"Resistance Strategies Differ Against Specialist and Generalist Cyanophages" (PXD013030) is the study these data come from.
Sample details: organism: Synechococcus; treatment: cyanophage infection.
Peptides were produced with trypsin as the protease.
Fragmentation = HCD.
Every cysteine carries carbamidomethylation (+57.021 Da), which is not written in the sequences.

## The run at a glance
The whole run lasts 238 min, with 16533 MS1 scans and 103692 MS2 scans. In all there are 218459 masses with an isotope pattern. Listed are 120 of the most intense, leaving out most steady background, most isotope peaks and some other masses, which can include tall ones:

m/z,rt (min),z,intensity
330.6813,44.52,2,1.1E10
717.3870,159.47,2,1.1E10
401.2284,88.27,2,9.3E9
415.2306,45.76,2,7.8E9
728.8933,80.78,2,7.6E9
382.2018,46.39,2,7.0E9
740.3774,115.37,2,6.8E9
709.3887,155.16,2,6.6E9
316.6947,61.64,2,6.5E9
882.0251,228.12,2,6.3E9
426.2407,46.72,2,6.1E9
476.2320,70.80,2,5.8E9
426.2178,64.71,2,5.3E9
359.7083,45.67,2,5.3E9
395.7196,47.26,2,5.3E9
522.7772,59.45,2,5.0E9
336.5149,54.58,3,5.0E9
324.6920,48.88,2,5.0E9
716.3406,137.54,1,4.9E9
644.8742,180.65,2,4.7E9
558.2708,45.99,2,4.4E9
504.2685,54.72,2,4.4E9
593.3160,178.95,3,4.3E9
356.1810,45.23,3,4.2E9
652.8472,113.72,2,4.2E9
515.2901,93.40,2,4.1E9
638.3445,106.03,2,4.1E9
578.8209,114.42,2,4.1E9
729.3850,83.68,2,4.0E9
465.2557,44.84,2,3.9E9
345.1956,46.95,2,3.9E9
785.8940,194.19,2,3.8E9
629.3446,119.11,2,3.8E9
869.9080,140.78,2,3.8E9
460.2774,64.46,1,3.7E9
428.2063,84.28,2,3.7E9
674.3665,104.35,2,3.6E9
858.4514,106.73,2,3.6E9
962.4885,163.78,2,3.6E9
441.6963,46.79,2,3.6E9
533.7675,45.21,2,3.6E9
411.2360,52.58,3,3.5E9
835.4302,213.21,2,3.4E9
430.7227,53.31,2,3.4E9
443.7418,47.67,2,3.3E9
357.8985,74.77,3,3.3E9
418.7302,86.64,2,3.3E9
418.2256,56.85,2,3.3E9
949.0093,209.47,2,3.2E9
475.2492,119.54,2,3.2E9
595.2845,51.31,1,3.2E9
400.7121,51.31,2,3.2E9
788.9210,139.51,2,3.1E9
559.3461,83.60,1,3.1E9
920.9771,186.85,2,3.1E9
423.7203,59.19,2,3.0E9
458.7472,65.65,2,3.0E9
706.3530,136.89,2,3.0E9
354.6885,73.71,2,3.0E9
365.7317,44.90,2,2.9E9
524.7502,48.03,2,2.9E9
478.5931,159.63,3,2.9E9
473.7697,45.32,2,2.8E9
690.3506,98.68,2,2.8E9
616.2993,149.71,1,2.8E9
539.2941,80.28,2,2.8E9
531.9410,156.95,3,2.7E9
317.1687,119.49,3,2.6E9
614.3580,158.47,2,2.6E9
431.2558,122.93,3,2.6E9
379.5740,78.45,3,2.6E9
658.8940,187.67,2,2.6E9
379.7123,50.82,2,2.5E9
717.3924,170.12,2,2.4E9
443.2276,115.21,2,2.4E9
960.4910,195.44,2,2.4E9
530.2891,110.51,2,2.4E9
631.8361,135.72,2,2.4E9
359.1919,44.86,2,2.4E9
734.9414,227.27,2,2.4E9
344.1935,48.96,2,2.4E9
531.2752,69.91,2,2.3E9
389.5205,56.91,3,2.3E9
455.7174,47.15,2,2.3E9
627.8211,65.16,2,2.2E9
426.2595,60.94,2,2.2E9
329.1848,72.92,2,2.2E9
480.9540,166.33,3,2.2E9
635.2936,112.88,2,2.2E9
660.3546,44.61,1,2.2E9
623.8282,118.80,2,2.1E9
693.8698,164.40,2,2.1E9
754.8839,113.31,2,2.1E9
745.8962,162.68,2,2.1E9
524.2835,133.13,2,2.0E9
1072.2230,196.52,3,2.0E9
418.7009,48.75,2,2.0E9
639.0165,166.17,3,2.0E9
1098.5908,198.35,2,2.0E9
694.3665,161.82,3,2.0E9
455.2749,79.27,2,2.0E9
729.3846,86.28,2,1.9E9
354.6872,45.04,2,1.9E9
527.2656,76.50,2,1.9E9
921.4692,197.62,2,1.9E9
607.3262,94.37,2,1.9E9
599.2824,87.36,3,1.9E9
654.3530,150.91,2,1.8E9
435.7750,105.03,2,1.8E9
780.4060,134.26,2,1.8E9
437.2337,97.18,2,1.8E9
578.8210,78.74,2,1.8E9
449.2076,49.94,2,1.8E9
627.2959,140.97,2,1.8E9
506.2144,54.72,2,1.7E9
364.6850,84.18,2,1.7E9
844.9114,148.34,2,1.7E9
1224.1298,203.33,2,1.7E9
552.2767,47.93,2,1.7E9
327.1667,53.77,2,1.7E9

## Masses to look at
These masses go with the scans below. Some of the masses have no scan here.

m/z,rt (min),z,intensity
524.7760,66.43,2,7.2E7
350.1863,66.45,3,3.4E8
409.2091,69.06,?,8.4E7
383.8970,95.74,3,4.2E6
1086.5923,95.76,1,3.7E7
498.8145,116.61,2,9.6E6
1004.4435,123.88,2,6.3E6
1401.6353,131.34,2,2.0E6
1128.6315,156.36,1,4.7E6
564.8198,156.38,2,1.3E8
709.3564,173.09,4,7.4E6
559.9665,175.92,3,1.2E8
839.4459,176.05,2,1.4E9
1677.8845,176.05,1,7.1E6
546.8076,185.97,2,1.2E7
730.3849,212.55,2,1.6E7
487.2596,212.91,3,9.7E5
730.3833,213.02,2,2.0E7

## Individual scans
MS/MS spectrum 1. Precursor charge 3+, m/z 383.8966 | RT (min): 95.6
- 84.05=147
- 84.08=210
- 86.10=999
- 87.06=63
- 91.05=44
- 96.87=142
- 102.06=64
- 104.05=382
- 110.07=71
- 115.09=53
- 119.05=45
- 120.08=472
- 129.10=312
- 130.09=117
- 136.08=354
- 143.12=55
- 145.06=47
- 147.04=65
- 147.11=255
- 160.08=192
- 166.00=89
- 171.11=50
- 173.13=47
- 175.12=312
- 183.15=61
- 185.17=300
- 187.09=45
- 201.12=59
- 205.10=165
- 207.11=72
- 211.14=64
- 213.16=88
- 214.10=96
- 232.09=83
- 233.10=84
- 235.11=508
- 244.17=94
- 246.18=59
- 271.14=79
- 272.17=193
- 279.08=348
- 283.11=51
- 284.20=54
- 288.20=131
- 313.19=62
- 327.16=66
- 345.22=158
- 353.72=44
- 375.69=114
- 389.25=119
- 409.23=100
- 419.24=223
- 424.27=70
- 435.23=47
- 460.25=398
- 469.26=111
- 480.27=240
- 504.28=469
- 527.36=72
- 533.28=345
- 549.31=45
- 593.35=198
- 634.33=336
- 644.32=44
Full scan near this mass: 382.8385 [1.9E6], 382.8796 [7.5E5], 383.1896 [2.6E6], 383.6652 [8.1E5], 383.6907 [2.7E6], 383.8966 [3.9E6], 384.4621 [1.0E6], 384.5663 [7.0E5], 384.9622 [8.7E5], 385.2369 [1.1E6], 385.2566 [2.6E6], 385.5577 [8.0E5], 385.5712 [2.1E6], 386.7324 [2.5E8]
Peaks accounted for:
175.12  y(1) +R
272.17  y(2) +P
409.23  y(3) +H
480.27  y(4) +A
593.35  y(5) +L
353.72  y(6)^2+ +L
469.26  y(9)^2+ +SGS
213.16  b(2) +VL
185.17  a(2)
232.09  SGS internal
419.24  LAHP internal
86.10  immonium L/I
110.07  immonium H
Suggested sequence: VLSGSLLAHPR, probability 99%

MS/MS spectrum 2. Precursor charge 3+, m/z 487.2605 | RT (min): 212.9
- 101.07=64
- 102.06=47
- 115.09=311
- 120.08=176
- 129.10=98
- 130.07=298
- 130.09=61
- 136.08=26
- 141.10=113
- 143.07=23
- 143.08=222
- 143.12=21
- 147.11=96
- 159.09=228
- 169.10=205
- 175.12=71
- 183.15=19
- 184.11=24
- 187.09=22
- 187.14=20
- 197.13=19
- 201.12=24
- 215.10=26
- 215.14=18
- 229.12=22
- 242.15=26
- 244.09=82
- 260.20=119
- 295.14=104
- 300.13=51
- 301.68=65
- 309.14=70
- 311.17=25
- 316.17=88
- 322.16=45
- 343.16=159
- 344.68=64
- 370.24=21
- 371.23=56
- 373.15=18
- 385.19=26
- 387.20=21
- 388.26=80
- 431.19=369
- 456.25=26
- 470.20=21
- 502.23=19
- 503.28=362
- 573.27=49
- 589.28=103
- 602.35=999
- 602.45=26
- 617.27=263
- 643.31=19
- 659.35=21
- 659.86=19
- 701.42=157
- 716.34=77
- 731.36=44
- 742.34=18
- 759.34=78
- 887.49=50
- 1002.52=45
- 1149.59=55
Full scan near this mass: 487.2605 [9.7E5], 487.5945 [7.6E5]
Peaks accounted for:
147.11  y(1) +K
260.20  y(2) +L
388.26  y(3) +Q
503.28  y(4) +D
602.35  y(5) +V
301.68  y(5)^2+
701.42  y(6) +V
887.49  y(7) +W
1002.52  y(8) +D
1149.59  y(9) +F
659.35  y(11)^2+ +PA
143.08  b(2) +AA
311.17  b(4) +PA
573.27  b(6) +FD
759.34  b(7) +W
129.10  y(1)-18
130.09  y(1)-17
370.24  y(3)-18
371.23  y(3)-17
115.09  a(2)
141.10  AP-28 internal
169.10  AP internal
215.10  VD internal
242.15  QL internal
244.09  DQ internal
316.17  PAF internal
343.16  VDQ internal
387.20  APAF internal
431.19  PAFD internal
456.25  VDQL internal
617.27  PAFDW internal
716.34  PAFDWV internal
101.07  immonium Q
120.08  immonium F
159.09  immonium W
Suggested sequence: AAPAFDWVVDQLK, probability 99%

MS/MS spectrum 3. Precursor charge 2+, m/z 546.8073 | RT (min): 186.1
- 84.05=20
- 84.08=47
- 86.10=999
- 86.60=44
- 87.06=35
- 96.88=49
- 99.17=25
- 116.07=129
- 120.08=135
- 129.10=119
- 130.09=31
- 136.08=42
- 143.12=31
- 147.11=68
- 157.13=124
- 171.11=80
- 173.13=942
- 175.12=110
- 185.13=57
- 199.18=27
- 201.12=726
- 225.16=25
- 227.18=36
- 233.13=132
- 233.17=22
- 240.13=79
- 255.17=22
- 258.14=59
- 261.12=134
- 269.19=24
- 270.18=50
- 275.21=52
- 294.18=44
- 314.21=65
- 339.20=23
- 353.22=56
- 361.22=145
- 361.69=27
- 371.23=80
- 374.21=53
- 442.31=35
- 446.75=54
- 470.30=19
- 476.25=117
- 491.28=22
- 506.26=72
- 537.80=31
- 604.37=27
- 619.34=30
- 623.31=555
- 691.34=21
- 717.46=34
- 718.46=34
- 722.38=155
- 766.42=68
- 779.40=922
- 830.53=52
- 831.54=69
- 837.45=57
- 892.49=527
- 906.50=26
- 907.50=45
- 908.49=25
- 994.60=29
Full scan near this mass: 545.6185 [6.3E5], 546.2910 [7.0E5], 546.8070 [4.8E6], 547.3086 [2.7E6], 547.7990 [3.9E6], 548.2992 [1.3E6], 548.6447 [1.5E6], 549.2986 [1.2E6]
Peaks accounted for:
175.12  y(1) +R
361.22  y(3) +SV
476.25  y(4) +D
623.31  y(5) +F
722.38  y(6) +V
361.69  y(6)^2+
779.40  y(7) +G
892.49  y(8) +L
446.75  y(8)^2+
201.12  b(2) +SL
314.21  b(3) +L
371.23  b(4) +G
470.30  b(5) +V
353.22  b(4)-18
173.13  a(2)
537.80  prec-18^2+
143.12  LG-28 internal
171.11  LG internal
199.18  LL-28 internal
227.18  LL internal
270.18  LGV internal
86.10  immonium L/I
120.08  immonium F
Suggested sequence: SLLGVFDSVR, probability 99%

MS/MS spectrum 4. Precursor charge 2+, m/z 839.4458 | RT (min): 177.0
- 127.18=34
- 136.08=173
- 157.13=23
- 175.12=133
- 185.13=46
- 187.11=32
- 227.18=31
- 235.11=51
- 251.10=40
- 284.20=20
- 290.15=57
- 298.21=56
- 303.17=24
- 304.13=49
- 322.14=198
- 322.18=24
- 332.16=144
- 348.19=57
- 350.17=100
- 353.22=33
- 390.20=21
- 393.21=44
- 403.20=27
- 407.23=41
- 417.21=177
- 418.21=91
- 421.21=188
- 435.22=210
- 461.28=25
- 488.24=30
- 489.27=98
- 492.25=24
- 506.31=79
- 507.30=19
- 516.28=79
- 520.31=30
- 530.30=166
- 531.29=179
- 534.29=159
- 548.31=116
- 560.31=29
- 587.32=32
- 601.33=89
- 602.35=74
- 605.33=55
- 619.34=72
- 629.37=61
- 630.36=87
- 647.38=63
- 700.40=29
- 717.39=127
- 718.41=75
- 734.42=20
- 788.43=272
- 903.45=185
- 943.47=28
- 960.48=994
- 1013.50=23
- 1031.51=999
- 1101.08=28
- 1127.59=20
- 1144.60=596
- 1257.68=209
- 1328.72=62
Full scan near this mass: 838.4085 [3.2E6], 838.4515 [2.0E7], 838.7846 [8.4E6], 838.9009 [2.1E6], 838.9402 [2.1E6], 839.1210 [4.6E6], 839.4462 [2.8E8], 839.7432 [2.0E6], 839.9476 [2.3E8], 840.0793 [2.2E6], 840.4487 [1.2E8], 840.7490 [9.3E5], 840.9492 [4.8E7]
Peaks accounted for:
175.12  y(1) +R
290.15  y(2) +D
418.21  y(3) +Q
531.29  y(4) +L
630.36  y(5) +V
717.39  y(6) +S
788.43  y(7) +A
903.45  y(8) +D
960.48  y(9) +G
1031.51  y(10) +A
1144.60  y(11) +L
1257.68  y(12) +L
1328.72  y(13) +A
187.11  b(2) +VS
350.17  b(3) +Y
421.21  b(4) +A
534.29  b(5) +L
647.38  b(6) +L
1013.50  y(10)-18
332.16  b(3)-18
403.20  b(4)-18
516.28  b(5)-18
629.37  b(6)-18
700.40  b(7)-18
393.21  a(4)
157.13  AL-28 internal
185.13  AL internal
227.18  LL internal
235.11  YA internal
251.10  SY internal
298.21  ALL internal
304.13  SYA-18 internal
322.14  SYA internal
348.19  YAL internal
435.22  SYAL internal
136.08  immonium Y
Suggested sequence: VSYALLAGDASVLQDR, probability 99%

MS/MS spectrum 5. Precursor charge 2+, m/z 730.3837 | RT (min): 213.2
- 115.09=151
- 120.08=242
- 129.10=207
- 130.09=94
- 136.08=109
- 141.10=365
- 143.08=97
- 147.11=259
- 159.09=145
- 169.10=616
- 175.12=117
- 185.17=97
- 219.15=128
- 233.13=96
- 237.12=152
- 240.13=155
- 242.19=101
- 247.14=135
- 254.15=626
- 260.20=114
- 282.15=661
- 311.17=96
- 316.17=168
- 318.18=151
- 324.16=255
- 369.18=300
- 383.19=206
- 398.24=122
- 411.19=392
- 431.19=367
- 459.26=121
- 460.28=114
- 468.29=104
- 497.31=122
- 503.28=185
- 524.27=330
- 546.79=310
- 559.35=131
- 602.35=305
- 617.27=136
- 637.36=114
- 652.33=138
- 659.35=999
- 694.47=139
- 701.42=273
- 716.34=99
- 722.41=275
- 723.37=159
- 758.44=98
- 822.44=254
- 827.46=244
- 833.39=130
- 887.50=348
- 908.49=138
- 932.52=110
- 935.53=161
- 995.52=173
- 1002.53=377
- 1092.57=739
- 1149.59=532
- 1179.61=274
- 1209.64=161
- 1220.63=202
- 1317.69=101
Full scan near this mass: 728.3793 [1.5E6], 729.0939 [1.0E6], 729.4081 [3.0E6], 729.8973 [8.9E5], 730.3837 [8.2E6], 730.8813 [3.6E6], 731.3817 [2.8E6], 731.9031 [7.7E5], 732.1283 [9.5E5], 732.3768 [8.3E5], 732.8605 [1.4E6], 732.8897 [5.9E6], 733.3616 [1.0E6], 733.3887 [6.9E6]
The same neutral mass as scan 2, at another charge and at about the same time. The peaks in common include that scan's y(2), y(4), y(5), y(6), y(7), y(8), y(9) and y(11)^2+.
Peaks accounted for:
147.11  y(1) +K
260.20  y(2) +L
503.28  y(4) +DQ
602.35  y(5) +V
701.42  y(6) +V
887.50  y(7) +W
1002.53  y(8) +D
1149.59  y(9) +F
1220.63  y(10) +A
1317.69  y(11) +P
659.35  y(11)^2+
143.08  b(2) +AA
240.13  b(3) +P
311.17  b(4) +A
129.10  y(1)-18
130.09  y(1)-17
242.19  y(2)-18
115.09  a(2)
316.17  PAF internal
431.19  PAFD internal
716.34  PAFDWV internal
120.08  immonium F
159.09  immonium W
Suggested sequence: AAPAFDWVVDQLK, probability 99%

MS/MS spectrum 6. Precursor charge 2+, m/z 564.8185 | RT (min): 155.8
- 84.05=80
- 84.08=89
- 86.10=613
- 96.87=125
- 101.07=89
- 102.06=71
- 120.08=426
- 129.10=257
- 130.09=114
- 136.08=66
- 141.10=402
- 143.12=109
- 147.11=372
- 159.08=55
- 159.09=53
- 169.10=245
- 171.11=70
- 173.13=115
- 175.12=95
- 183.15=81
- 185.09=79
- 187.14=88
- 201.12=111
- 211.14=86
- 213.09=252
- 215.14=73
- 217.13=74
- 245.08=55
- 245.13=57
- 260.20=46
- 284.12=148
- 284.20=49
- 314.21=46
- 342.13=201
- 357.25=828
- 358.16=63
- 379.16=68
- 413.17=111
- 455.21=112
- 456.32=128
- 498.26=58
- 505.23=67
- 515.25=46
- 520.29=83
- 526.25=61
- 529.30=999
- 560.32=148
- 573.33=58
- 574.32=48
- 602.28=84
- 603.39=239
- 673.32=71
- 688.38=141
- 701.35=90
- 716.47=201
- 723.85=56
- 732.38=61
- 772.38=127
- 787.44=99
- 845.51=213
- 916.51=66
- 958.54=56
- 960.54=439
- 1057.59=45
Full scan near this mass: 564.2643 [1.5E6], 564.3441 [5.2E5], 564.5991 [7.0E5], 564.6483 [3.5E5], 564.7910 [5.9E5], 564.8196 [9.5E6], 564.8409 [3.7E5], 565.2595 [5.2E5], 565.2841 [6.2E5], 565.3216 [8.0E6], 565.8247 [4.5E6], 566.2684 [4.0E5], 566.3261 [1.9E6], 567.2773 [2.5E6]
Peaks accounted for:
147.11  y(1) +K
260.20  y(2) +I
357.25  y(3) +P
456.32  y(4) +V
603.39  y(5) +F
716.47  y(6) +L
845.51  y(7) +E
960.54  y(8) +D
1057.59  y(9) +P
529.30  y(9)^2+
169.10  b(2) +AP
284.12  b(3) +D
413.17  b(4) +E
526.25  b(5) +L
673.32  b(6) +F
772.38  b(7) +V
129.10  y(1)-18
130.09  y(1)-17
520.29  y(9)-18^2+
141.10  a(2)
498.26  a(5)
183.15  PI-28 internal
185.09  PD-28 internal
211.14  PI internal
213.09  PD internal
245.08  DE internal
342.13  PDE internal
358.16  DEL internal
455.21  PDEL internal
505.23  DELF internal
602.28  PDELF internal
701.35  PDELFV internal
84.05  immonium E-18
84.08  immonium K-17
86.10  immonium L/I
102.06  immonium E
120.08  immonium F
Suggested sequence: APDELFVPIK, probability 99%

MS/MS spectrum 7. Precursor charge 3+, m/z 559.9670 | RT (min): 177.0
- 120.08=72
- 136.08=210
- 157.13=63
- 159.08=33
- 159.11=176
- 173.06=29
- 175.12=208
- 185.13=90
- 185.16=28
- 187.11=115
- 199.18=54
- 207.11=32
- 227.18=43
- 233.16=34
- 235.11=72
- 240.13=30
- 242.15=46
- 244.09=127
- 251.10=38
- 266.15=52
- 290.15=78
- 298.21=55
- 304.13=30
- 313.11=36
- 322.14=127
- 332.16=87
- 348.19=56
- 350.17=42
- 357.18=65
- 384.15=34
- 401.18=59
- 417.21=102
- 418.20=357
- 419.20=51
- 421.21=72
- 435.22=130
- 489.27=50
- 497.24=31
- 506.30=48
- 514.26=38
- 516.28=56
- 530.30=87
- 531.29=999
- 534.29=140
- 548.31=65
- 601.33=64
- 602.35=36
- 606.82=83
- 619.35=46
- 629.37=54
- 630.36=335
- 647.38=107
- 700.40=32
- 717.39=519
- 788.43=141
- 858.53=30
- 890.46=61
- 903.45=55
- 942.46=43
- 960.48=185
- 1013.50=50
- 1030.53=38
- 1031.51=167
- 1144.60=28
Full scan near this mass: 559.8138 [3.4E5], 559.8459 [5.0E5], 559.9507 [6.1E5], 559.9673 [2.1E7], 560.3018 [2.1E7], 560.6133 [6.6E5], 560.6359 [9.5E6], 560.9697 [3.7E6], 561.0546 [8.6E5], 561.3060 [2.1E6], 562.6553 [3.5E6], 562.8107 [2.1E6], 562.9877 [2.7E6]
The same neutral mass as scan 4, in a different charge state and at about the same time. Recurring here: scan 4's y(4), y(5), y(6), y(7), y(8), y(9), y(10) and y(11).
Peaks accounted for:
175.12  y(1) +R
290.15  y(2) +D
418.20  y(3) +Q
531.29  y(4) +L
266.15  y(4)^2+
630.36  y(5) +V
717.39  y(6) +S
788.43  y(7) +A
903.45  y(8) +D
960.48  y(9) +G
1031.51  y(10) +A
1144.60  y(11) +L
187.11  b(2) +VS
350.17  b(3) +Y
421.21  b(4) +A
534.29  b(5) +L
647.38  b(6) +L
890.46  b(9) +AGD
401.18  y(3)-17
514.26  y(4)-17
942.46  y(9)-18
1013.50  y(10)-18
332.16  b(3)-18
516.28  b(5)-18
629.37  b(6)-18
700.40  b(7)-18
159.11  a(2)
157.13  AL-28 internal
159.08  AS internal
173.06  GD internal
185.13  AL internal
199.18  LL-28 internal
207.11  YA-28 internal
227.18  LL internal
235.11  YA internal
242.15  LQ internal
244.09  QD internal
251.10  SY internal
298.21  ALL internal
304.13  SYA-18 internal
322.14  SYA internal
348.19  YAL internal
357.18  LQD internal
435.22  SYAL internal
136.08  immonium Y
Suggested sequence: VSYALLAGDASVLQDR, probability 99%

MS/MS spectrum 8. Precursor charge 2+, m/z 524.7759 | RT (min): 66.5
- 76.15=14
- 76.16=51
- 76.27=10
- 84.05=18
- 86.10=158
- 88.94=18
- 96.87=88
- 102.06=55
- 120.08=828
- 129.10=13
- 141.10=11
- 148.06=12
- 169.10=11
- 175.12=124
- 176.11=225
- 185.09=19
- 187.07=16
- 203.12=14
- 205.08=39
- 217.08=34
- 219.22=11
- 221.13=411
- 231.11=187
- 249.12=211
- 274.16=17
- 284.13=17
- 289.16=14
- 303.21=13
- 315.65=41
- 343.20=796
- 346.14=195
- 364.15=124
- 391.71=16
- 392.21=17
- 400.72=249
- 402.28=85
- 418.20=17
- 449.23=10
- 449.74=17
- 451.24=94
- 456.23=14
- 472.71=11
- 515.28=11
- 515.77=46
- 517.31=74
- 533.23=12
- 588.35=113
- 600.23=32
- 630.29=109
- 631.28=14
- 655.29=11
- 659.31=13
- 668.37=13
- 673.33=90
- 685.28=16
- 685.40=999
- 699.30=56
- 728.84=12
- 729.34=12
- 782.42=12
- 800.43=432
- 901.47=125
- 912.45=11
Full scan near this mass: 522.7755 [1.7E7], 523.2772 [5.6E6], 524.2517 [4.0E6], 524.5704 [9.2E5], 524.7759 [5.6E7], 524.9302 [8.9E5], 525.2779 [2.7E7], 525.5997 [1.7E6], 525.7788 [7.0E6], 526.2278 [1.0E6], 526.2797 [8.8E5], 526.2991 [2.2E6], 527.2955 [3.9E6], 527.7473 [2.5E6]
Peaks accounted for:
175.12  y(1) +R
303.21  y(2) +K
402.28  y(3) +V
517.31  y(4) +D
588.35  y(5) +A
685.40  y(6) +P
343.20  y(6)^2+
800.43  y(7) +D
400.72  y(7)^2+
901.47  y(8) +T
451.24  y(8)^2+
249.12  b(2) +FT
364.15  b(3) +D
668.37  y(6)-17
782.42  y(7)-18
391.71  y(7)-18^2+
392.21  y(7)-17^2+
231.11  b(2)-18
346.14  b(3)-18
221.13  a(2)
515.77  prec-18^2+
141.10  PA-28 internal
169.10  PA internal
187.07  AD internal
217.08  TD internal
284.13  DPA internal
120.08  immonium F
Suggested sequence: FTDPADVKR, probability 99%

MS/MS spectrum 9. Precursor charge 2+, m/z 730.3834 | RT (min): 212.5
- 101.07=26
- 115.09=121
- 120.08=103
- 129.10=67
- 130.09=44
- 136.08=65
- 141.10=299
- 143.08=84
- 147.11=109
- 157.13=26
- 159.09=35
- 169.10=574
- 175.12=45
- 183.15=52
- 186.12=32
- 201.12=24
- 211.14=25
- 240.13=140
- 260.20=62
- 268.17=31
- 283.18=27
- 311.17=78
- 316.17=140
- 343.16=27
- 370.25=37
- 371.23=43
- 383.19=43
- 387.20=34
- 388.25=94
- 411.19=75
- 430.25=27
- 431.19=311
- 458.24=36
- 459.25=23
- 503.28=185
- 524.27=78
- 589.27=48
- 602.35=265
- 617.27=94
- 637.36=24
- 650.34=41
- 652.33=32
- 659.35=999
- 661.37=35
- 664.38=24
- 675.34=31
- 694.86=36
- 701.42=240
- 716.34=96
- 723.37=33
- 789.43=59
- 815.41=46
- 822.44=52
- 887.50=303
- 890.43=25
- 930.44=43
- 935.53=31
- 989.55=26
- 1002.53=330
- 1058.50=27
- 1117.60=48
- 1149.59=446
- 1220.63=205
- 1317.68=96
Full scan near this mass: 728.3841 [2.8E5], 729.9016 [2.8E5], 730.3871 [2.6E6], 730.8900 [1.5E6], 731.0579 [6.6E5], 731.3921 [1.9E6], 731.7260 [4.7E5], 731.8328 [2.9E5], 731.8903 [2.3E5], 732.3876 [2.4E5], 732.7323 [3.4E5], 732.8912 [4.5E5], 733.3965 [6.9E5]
Same precursor as scan 5. The peaks in common include that scan's y(5), y(6), y(7), y(8), y(9), y(10), y(11) and y(11)^2+.
Peaks accounted for:
147.11  y(1) +K
260.20  y(2) +L
388.25  y(3) +Q
503.28  y(4) +D
602.35  y(5) +V
701.42  y(6) +V
887.50  y(7) +W
1002.53  y(8) +D
1149.59  y(9) +F
1220.63  y(10) +A
1317.68  y(11) +P
659.35  y(11)^2+
694.86  y(12)^2+ +A
143.08  b(2) +AA
240.13  b(3) +P
311.17  b(4) +A
458.24  b(5) +F
129.10  y(1)-18
130.09  y(1)-17
370.25  y(3)-18
371.23  y(3)-17
650.34  y(11)-18^2+
115.09  a(2)
283.18  a(4)
430.25  a(5)
141.10  AP-28 internal
169.10  AP internal
316.17  PAF internal
343.16  VDQ internal
387.20  APAF internal
431.19  PAFD internal
617.27  PAFDW internal
716.34  PAFDWV internal
101.07  immonium Q
120.08  immonium F
159.09  immonium W
Suggested sequence: AAPAFDWVVDQLK, probability 99%

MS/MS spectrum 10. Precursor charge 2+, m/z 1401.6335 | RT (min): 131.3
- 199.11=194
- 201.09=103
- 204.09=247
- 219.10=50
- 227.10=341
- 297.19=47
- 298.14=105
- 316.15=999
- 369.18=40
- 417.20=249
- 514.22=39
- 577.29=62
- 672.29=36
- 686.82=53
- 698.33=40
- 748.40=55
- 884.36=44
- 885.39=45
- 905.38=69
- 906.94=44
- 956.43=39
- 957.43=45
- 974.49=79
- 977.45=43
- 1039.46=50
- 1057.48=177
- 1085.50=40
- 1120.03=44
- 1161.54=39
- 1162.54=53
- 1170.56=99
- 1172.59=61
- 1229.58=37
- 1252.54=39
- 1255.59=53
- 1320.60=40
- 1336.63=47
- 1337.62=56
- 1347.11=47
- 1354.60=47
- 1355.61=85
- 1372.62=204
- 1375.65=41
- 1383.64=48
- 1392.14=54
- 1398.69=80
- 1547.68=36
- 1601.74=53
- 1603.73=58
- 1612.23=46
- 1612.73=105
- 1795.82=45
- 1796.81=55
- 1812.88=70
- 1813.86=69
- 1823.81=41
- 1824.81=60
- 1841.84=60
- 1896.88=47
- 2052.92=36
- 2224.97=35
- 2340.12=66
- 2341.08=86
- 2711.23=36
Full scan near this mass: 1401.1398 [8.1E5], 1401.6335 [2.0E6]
Peaks accounted for:
577.29  y(7)
977.45  y(11)
2341.08  y(23)
905.38  b(8)
1547.68  b(14)
1823.81  b(16) +YI
1162.54  y(23)-17^2+
1795.82  a(16)
1824.81  b(16) M+1
Suggested sequence: LADCSSRDPSESEIYIVEGDSAGGSAK isolated at M+2, probability 60% / something else, probability 40%

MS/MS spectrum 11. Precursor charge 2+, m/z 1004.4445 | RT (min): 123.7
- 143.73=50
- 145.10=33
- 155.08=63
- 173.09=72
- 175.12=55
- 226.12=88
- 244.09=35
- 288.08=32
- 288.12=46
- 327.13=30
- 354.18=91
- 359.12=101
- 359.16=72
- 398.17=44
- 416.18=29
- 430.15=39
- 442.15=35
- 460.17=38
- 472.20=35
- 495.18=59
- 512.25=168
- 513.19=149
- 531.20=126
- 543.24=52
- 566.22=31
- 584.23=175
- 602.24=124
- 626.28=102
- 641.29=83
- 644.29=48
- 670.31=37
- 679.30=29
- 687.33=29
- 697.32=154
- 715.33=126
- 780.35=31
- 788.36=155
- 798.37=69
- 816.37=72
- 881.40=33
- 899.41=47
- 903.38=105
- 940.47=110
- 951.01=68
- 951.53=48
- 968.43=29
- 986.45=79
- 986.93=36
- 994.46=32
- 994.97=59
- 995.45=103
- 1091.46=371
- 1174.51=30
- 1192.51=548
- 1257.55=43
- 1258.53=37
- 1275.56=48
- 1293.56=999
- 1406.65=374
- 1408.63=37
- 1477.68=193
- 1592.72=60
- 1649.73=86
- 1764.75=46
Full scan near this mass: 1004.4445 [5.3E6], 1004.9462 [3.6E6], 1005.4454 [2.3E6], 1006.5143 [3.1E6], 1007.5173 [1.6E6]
Peaks accounted for: nothing assigned
Suggested sequence: no peptide assigned

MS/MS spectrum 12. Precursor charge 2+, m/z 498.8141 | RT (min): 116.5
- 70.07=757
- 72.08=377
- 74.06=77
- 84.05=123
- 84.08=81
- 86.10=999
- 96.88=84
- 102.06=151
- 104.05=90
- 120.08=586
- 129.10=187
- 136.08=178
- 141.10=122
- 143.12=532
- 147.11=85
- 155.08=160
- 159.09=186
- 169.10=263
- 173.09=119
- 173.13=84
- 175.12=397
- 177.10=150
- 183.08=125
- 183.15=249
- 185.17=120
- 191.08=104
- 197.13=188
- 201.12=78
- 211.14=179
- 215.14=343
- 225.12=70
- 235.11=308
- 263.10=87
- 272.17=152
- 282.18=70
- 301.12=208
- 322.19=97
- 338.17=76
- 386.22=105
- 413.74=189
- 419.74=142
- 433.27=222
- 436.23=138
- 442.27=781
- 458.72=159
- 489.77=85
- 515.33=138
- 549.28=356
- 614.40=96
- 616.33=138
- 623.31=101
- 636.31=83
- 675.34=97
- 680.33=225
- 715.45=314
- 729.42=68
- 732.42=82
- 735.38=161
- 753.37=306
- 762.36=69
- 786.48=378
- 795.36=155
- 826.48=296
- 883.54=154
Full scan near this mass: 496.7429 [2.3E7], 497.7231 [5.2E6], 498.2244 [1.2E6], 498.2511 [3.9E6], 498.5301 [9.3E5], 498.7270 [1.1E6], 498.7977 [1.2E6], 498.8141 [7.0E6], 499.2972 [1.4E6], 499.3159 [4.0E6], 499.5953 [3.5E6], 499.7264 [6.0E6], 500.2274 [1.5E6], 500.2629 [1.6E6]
Peaks accounted for:
175.12  y(1) +R
515.33  y(4) +QVL
614.40  y(5) +V
715.45  y(6) +T
786.48  y(7) +A
883.54  y(8) +P
442.27  y(8)^2+
211.14  b(2) +LP
282.18  b(3) +A
433.27  y(8)-18^2+
183.15  a(2)
70.07  immonium P
72.08  immonium V
74.06  immonium T
84.05  immonium Q-17
86.10  immonium L/I
Suggested sequence: LPATVQVLR, probability 99%

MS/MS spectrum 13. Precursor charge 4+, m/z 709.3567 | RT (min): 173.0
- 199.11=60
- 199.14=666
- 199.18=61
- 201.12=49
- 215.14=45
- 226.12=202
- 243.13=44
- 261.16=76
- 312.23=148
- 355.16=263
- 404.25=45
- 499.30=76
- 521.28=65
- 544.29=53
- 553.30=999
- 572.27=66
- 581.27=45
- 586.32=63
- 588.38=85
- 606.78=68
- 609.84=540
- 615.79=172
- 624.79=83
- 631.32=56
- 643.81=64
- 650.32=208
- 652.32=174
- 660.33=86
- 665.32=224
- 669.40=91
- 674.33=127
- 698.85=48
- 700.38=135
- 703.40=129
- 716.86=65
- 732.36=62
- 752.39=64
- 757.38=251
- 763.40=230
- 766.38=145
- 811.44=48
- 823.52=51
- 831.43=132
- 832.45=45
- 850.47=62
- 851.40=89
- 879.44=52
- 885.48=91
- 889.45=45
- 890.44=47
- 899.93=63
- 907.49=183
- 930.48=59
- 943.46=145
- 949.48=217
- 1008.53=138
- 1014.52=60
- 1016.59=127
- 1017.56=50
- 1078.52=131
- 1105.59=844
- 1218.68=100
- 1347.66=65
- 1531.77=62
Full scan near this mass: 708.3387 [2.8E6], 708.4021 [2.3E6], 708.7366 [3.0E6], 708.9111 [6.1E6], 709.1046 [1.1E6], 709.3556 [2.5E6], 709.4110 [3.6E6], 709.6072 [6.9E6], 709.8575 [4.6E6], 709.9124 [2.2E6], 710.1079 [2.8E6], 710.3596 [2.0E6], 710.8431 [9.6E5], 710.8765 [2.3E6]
Peaks accounted for:
261.16  y(2) +NK
521.28  y(4) +M(+15.99)I
650.32  y(5) +E
763.40  y(6) +L
949.48  y(7) +W
1078.52  y(8) +E
652.32  y(10)^2+ +PQ
716.86  b(14)^2+
1531.77  b(15) +V
766.38  b(15)^2+
943.46  b(18)^2+ +PQE
586.32  y(5)-64
885.48  y(7)-64
1014.52  y(8)-64
643.81  y(10)-17^2+
757.38  b(15)-18^2+
355.16  PQE internal
Suggested sequence: AIPNTHLVMHGSSSVPQEWLEM(+15.99)INK, probability 90%

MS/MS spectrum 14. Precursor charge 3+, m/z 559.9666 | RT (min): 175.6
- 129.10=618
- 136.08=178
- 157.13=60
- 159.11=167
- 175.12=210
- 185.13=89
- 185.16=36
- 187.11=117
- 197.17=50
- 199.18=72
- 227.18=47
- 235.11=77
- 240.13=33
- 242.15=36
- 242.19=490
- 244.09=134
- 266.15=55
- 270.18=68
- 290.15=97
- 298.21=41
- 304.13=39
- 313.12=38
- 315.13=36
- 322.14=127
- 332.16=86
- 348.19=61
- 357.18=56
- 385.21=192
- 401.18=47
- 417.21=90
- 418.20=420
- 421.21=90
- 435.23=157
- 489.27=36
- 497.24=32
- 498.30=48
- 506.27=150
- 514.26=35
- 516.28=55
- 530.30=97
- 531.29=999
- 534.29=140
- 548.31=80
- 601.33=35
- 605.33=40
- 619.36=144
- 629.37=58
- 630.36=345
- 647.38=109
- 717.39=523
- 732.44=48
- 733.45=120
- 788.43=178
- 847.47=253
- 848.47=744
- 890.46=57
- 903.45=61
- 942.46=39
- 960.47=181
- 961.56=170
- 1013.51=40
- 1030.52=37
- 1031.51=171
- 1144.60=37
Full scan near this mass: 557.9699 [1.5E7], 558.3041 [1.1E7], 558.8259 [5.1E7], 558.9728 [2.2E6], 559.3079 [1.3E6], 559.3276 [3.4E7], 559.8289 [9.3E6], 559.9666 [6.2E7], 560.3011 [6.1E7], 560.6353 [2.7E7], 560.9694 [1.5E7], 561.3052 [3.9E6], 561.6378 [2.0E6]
The same neutral mass as scan 4, at another charge. Recurring here: scan 4's y(4), y(5), y(6), y(7), y(8), y(9), y(10) and y(11).
Peaks accounted for:
175.12  y(1) +R
290.15  y(2) +D
418.20  y(3) +Q
531.29  y(4) +L
266.15  y(4)^2+
630.36  y(5) +V
717.39  y(6) +S
788.43  y(7) +A
903.45  y(8) +D
960.47  y(9) +G
1031.51  y(10) +A
1144.60  y(11) +L
187.11  b(2) +VS
421.21  b(4) +YA
534.29  b(5) +L
647.38  b(6) +L
890.46  b(9) +AGD
401.18  y(3)-17
514.26  y(4)-17
942.46  y(9)-18
1013.51  y(10)-18
332.16  b(3)-18
516.28  b(5)-18
629.37  b(6)-18
1030.52  b(11)-18
159.11  a(2)
157.13  AL-28 internal
185.13  AL internal
199.18  LL-28 internal
227.18  LL internal
235.11  YA internal
242.15  LQ internal
244.09  QD internal
298.21  ALL internal
304.13  SYA-18 internal
315.13  AGDA internal
322.14  SYA internal
348.19  YAL internal
357.18  LQD internal
435.23  SYAL internal
136.08  immonium Y
Suggested sequence: VSYALLAGDASVLQDR, probability 99%

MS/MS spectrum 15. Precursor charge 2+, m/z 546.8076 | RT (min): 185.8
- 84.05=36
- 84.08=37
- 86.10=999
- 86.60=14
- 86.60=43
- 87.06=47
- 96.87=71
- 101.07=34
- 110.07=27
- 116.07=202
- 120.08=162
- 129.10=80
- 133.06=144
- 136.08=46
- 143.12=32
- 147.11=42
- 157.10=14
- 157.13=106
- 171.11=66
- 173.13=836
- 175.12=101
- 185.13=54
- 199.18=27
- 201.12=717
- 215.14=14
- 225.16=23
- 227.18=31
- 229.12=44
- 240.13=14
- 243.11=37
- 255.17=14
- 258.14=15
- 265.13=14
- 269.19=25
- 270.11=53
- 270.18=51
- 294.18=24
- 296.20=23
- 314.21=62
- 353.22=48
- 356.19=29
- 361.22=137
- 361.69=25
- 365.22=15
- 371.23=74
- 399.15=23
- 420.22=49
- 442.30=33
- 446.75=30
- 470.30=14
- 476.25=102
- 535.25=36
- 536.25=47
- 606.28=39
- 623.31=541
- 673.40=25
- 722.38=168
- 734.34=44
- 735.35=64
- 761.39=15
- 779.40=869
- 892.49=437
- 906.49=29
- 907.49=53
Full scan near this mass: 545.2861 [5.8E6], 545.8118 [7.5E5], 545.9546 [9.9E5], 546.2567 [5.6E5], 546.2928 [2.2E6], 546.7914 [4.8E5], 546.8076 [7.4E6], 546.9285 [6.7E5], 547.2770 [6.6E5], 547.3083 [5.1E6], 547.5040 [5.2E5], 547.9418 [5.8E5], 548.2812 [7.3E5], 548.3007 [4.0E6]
Same precursor as scan 3 and at about the same time. Recurring here: that scan's y(3), y(4), y(5), y(6), y(6)^2+, y(7), y(8) and y(8)^2+.
Peaks accounted for:
175.12  y(1) +R
361.22  y(3) +SV
476.25  y(4) +D
623.31  y(5) +F
722.38  y(6) +V
361.69  y(6)^2+
779.40  y(7) +G
892.49  y(8) +L
446.75  y(8)^2+
201.12  b(2) +SL
314.21  b(3) +L
371.23  b(4) +G
470.30  b(5) +V
606.28  y(5)-17
761.39  y(7)-18
296.20  b(3)-18
353.22  b(4)-18
173.13  a(2)
442.30  a(5)
129.10  GV-28 internal
143.12  LG-28 internal
157.10  GV internal
171.11  LG internal
199.18  LL-28 internal
227.18  LL internal
270.18  LGV internal
86.10  immonium L/I
120.08  immonium F
Suggested sequence: SLLGVFDSVR, probability 99%

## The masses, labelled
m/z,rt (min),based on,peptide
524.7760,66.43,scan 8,FTDPADVKR
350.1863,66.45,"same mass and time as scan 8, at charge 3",FTDPADVKR
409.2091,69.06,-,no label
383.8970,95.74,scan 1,VLSGSLLAHPR
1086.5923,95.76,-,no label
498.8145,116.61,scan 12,LPATVQVLR
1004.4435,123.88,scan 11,no label
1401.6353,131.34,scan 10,LADCSSRDPSESEIYIVEGDSAGGSAK isolated at M+2 (uncertain)
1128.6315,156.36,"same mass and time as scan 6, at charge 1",APDELFVPIK
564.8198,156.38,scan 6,APDELFVPIK
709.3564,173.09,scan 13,AIPNTHLVMHGSSSVPQEWLEM(+15.99)INK
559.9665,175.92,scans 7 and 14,VSYALLAGDASVLQDR
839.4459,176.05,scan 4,VSYALLAGDASVLQDR
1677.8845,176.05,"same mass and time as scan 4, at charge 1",VSYALLAGDASVLQDR
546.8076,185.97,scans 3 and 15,SLLGVFDSVR
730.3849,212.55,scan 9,AAPAFDWVVDQLK
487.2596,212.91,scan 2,AAPAFDWVVDQLK
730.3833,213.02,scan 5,AAPAFDWVVDQLK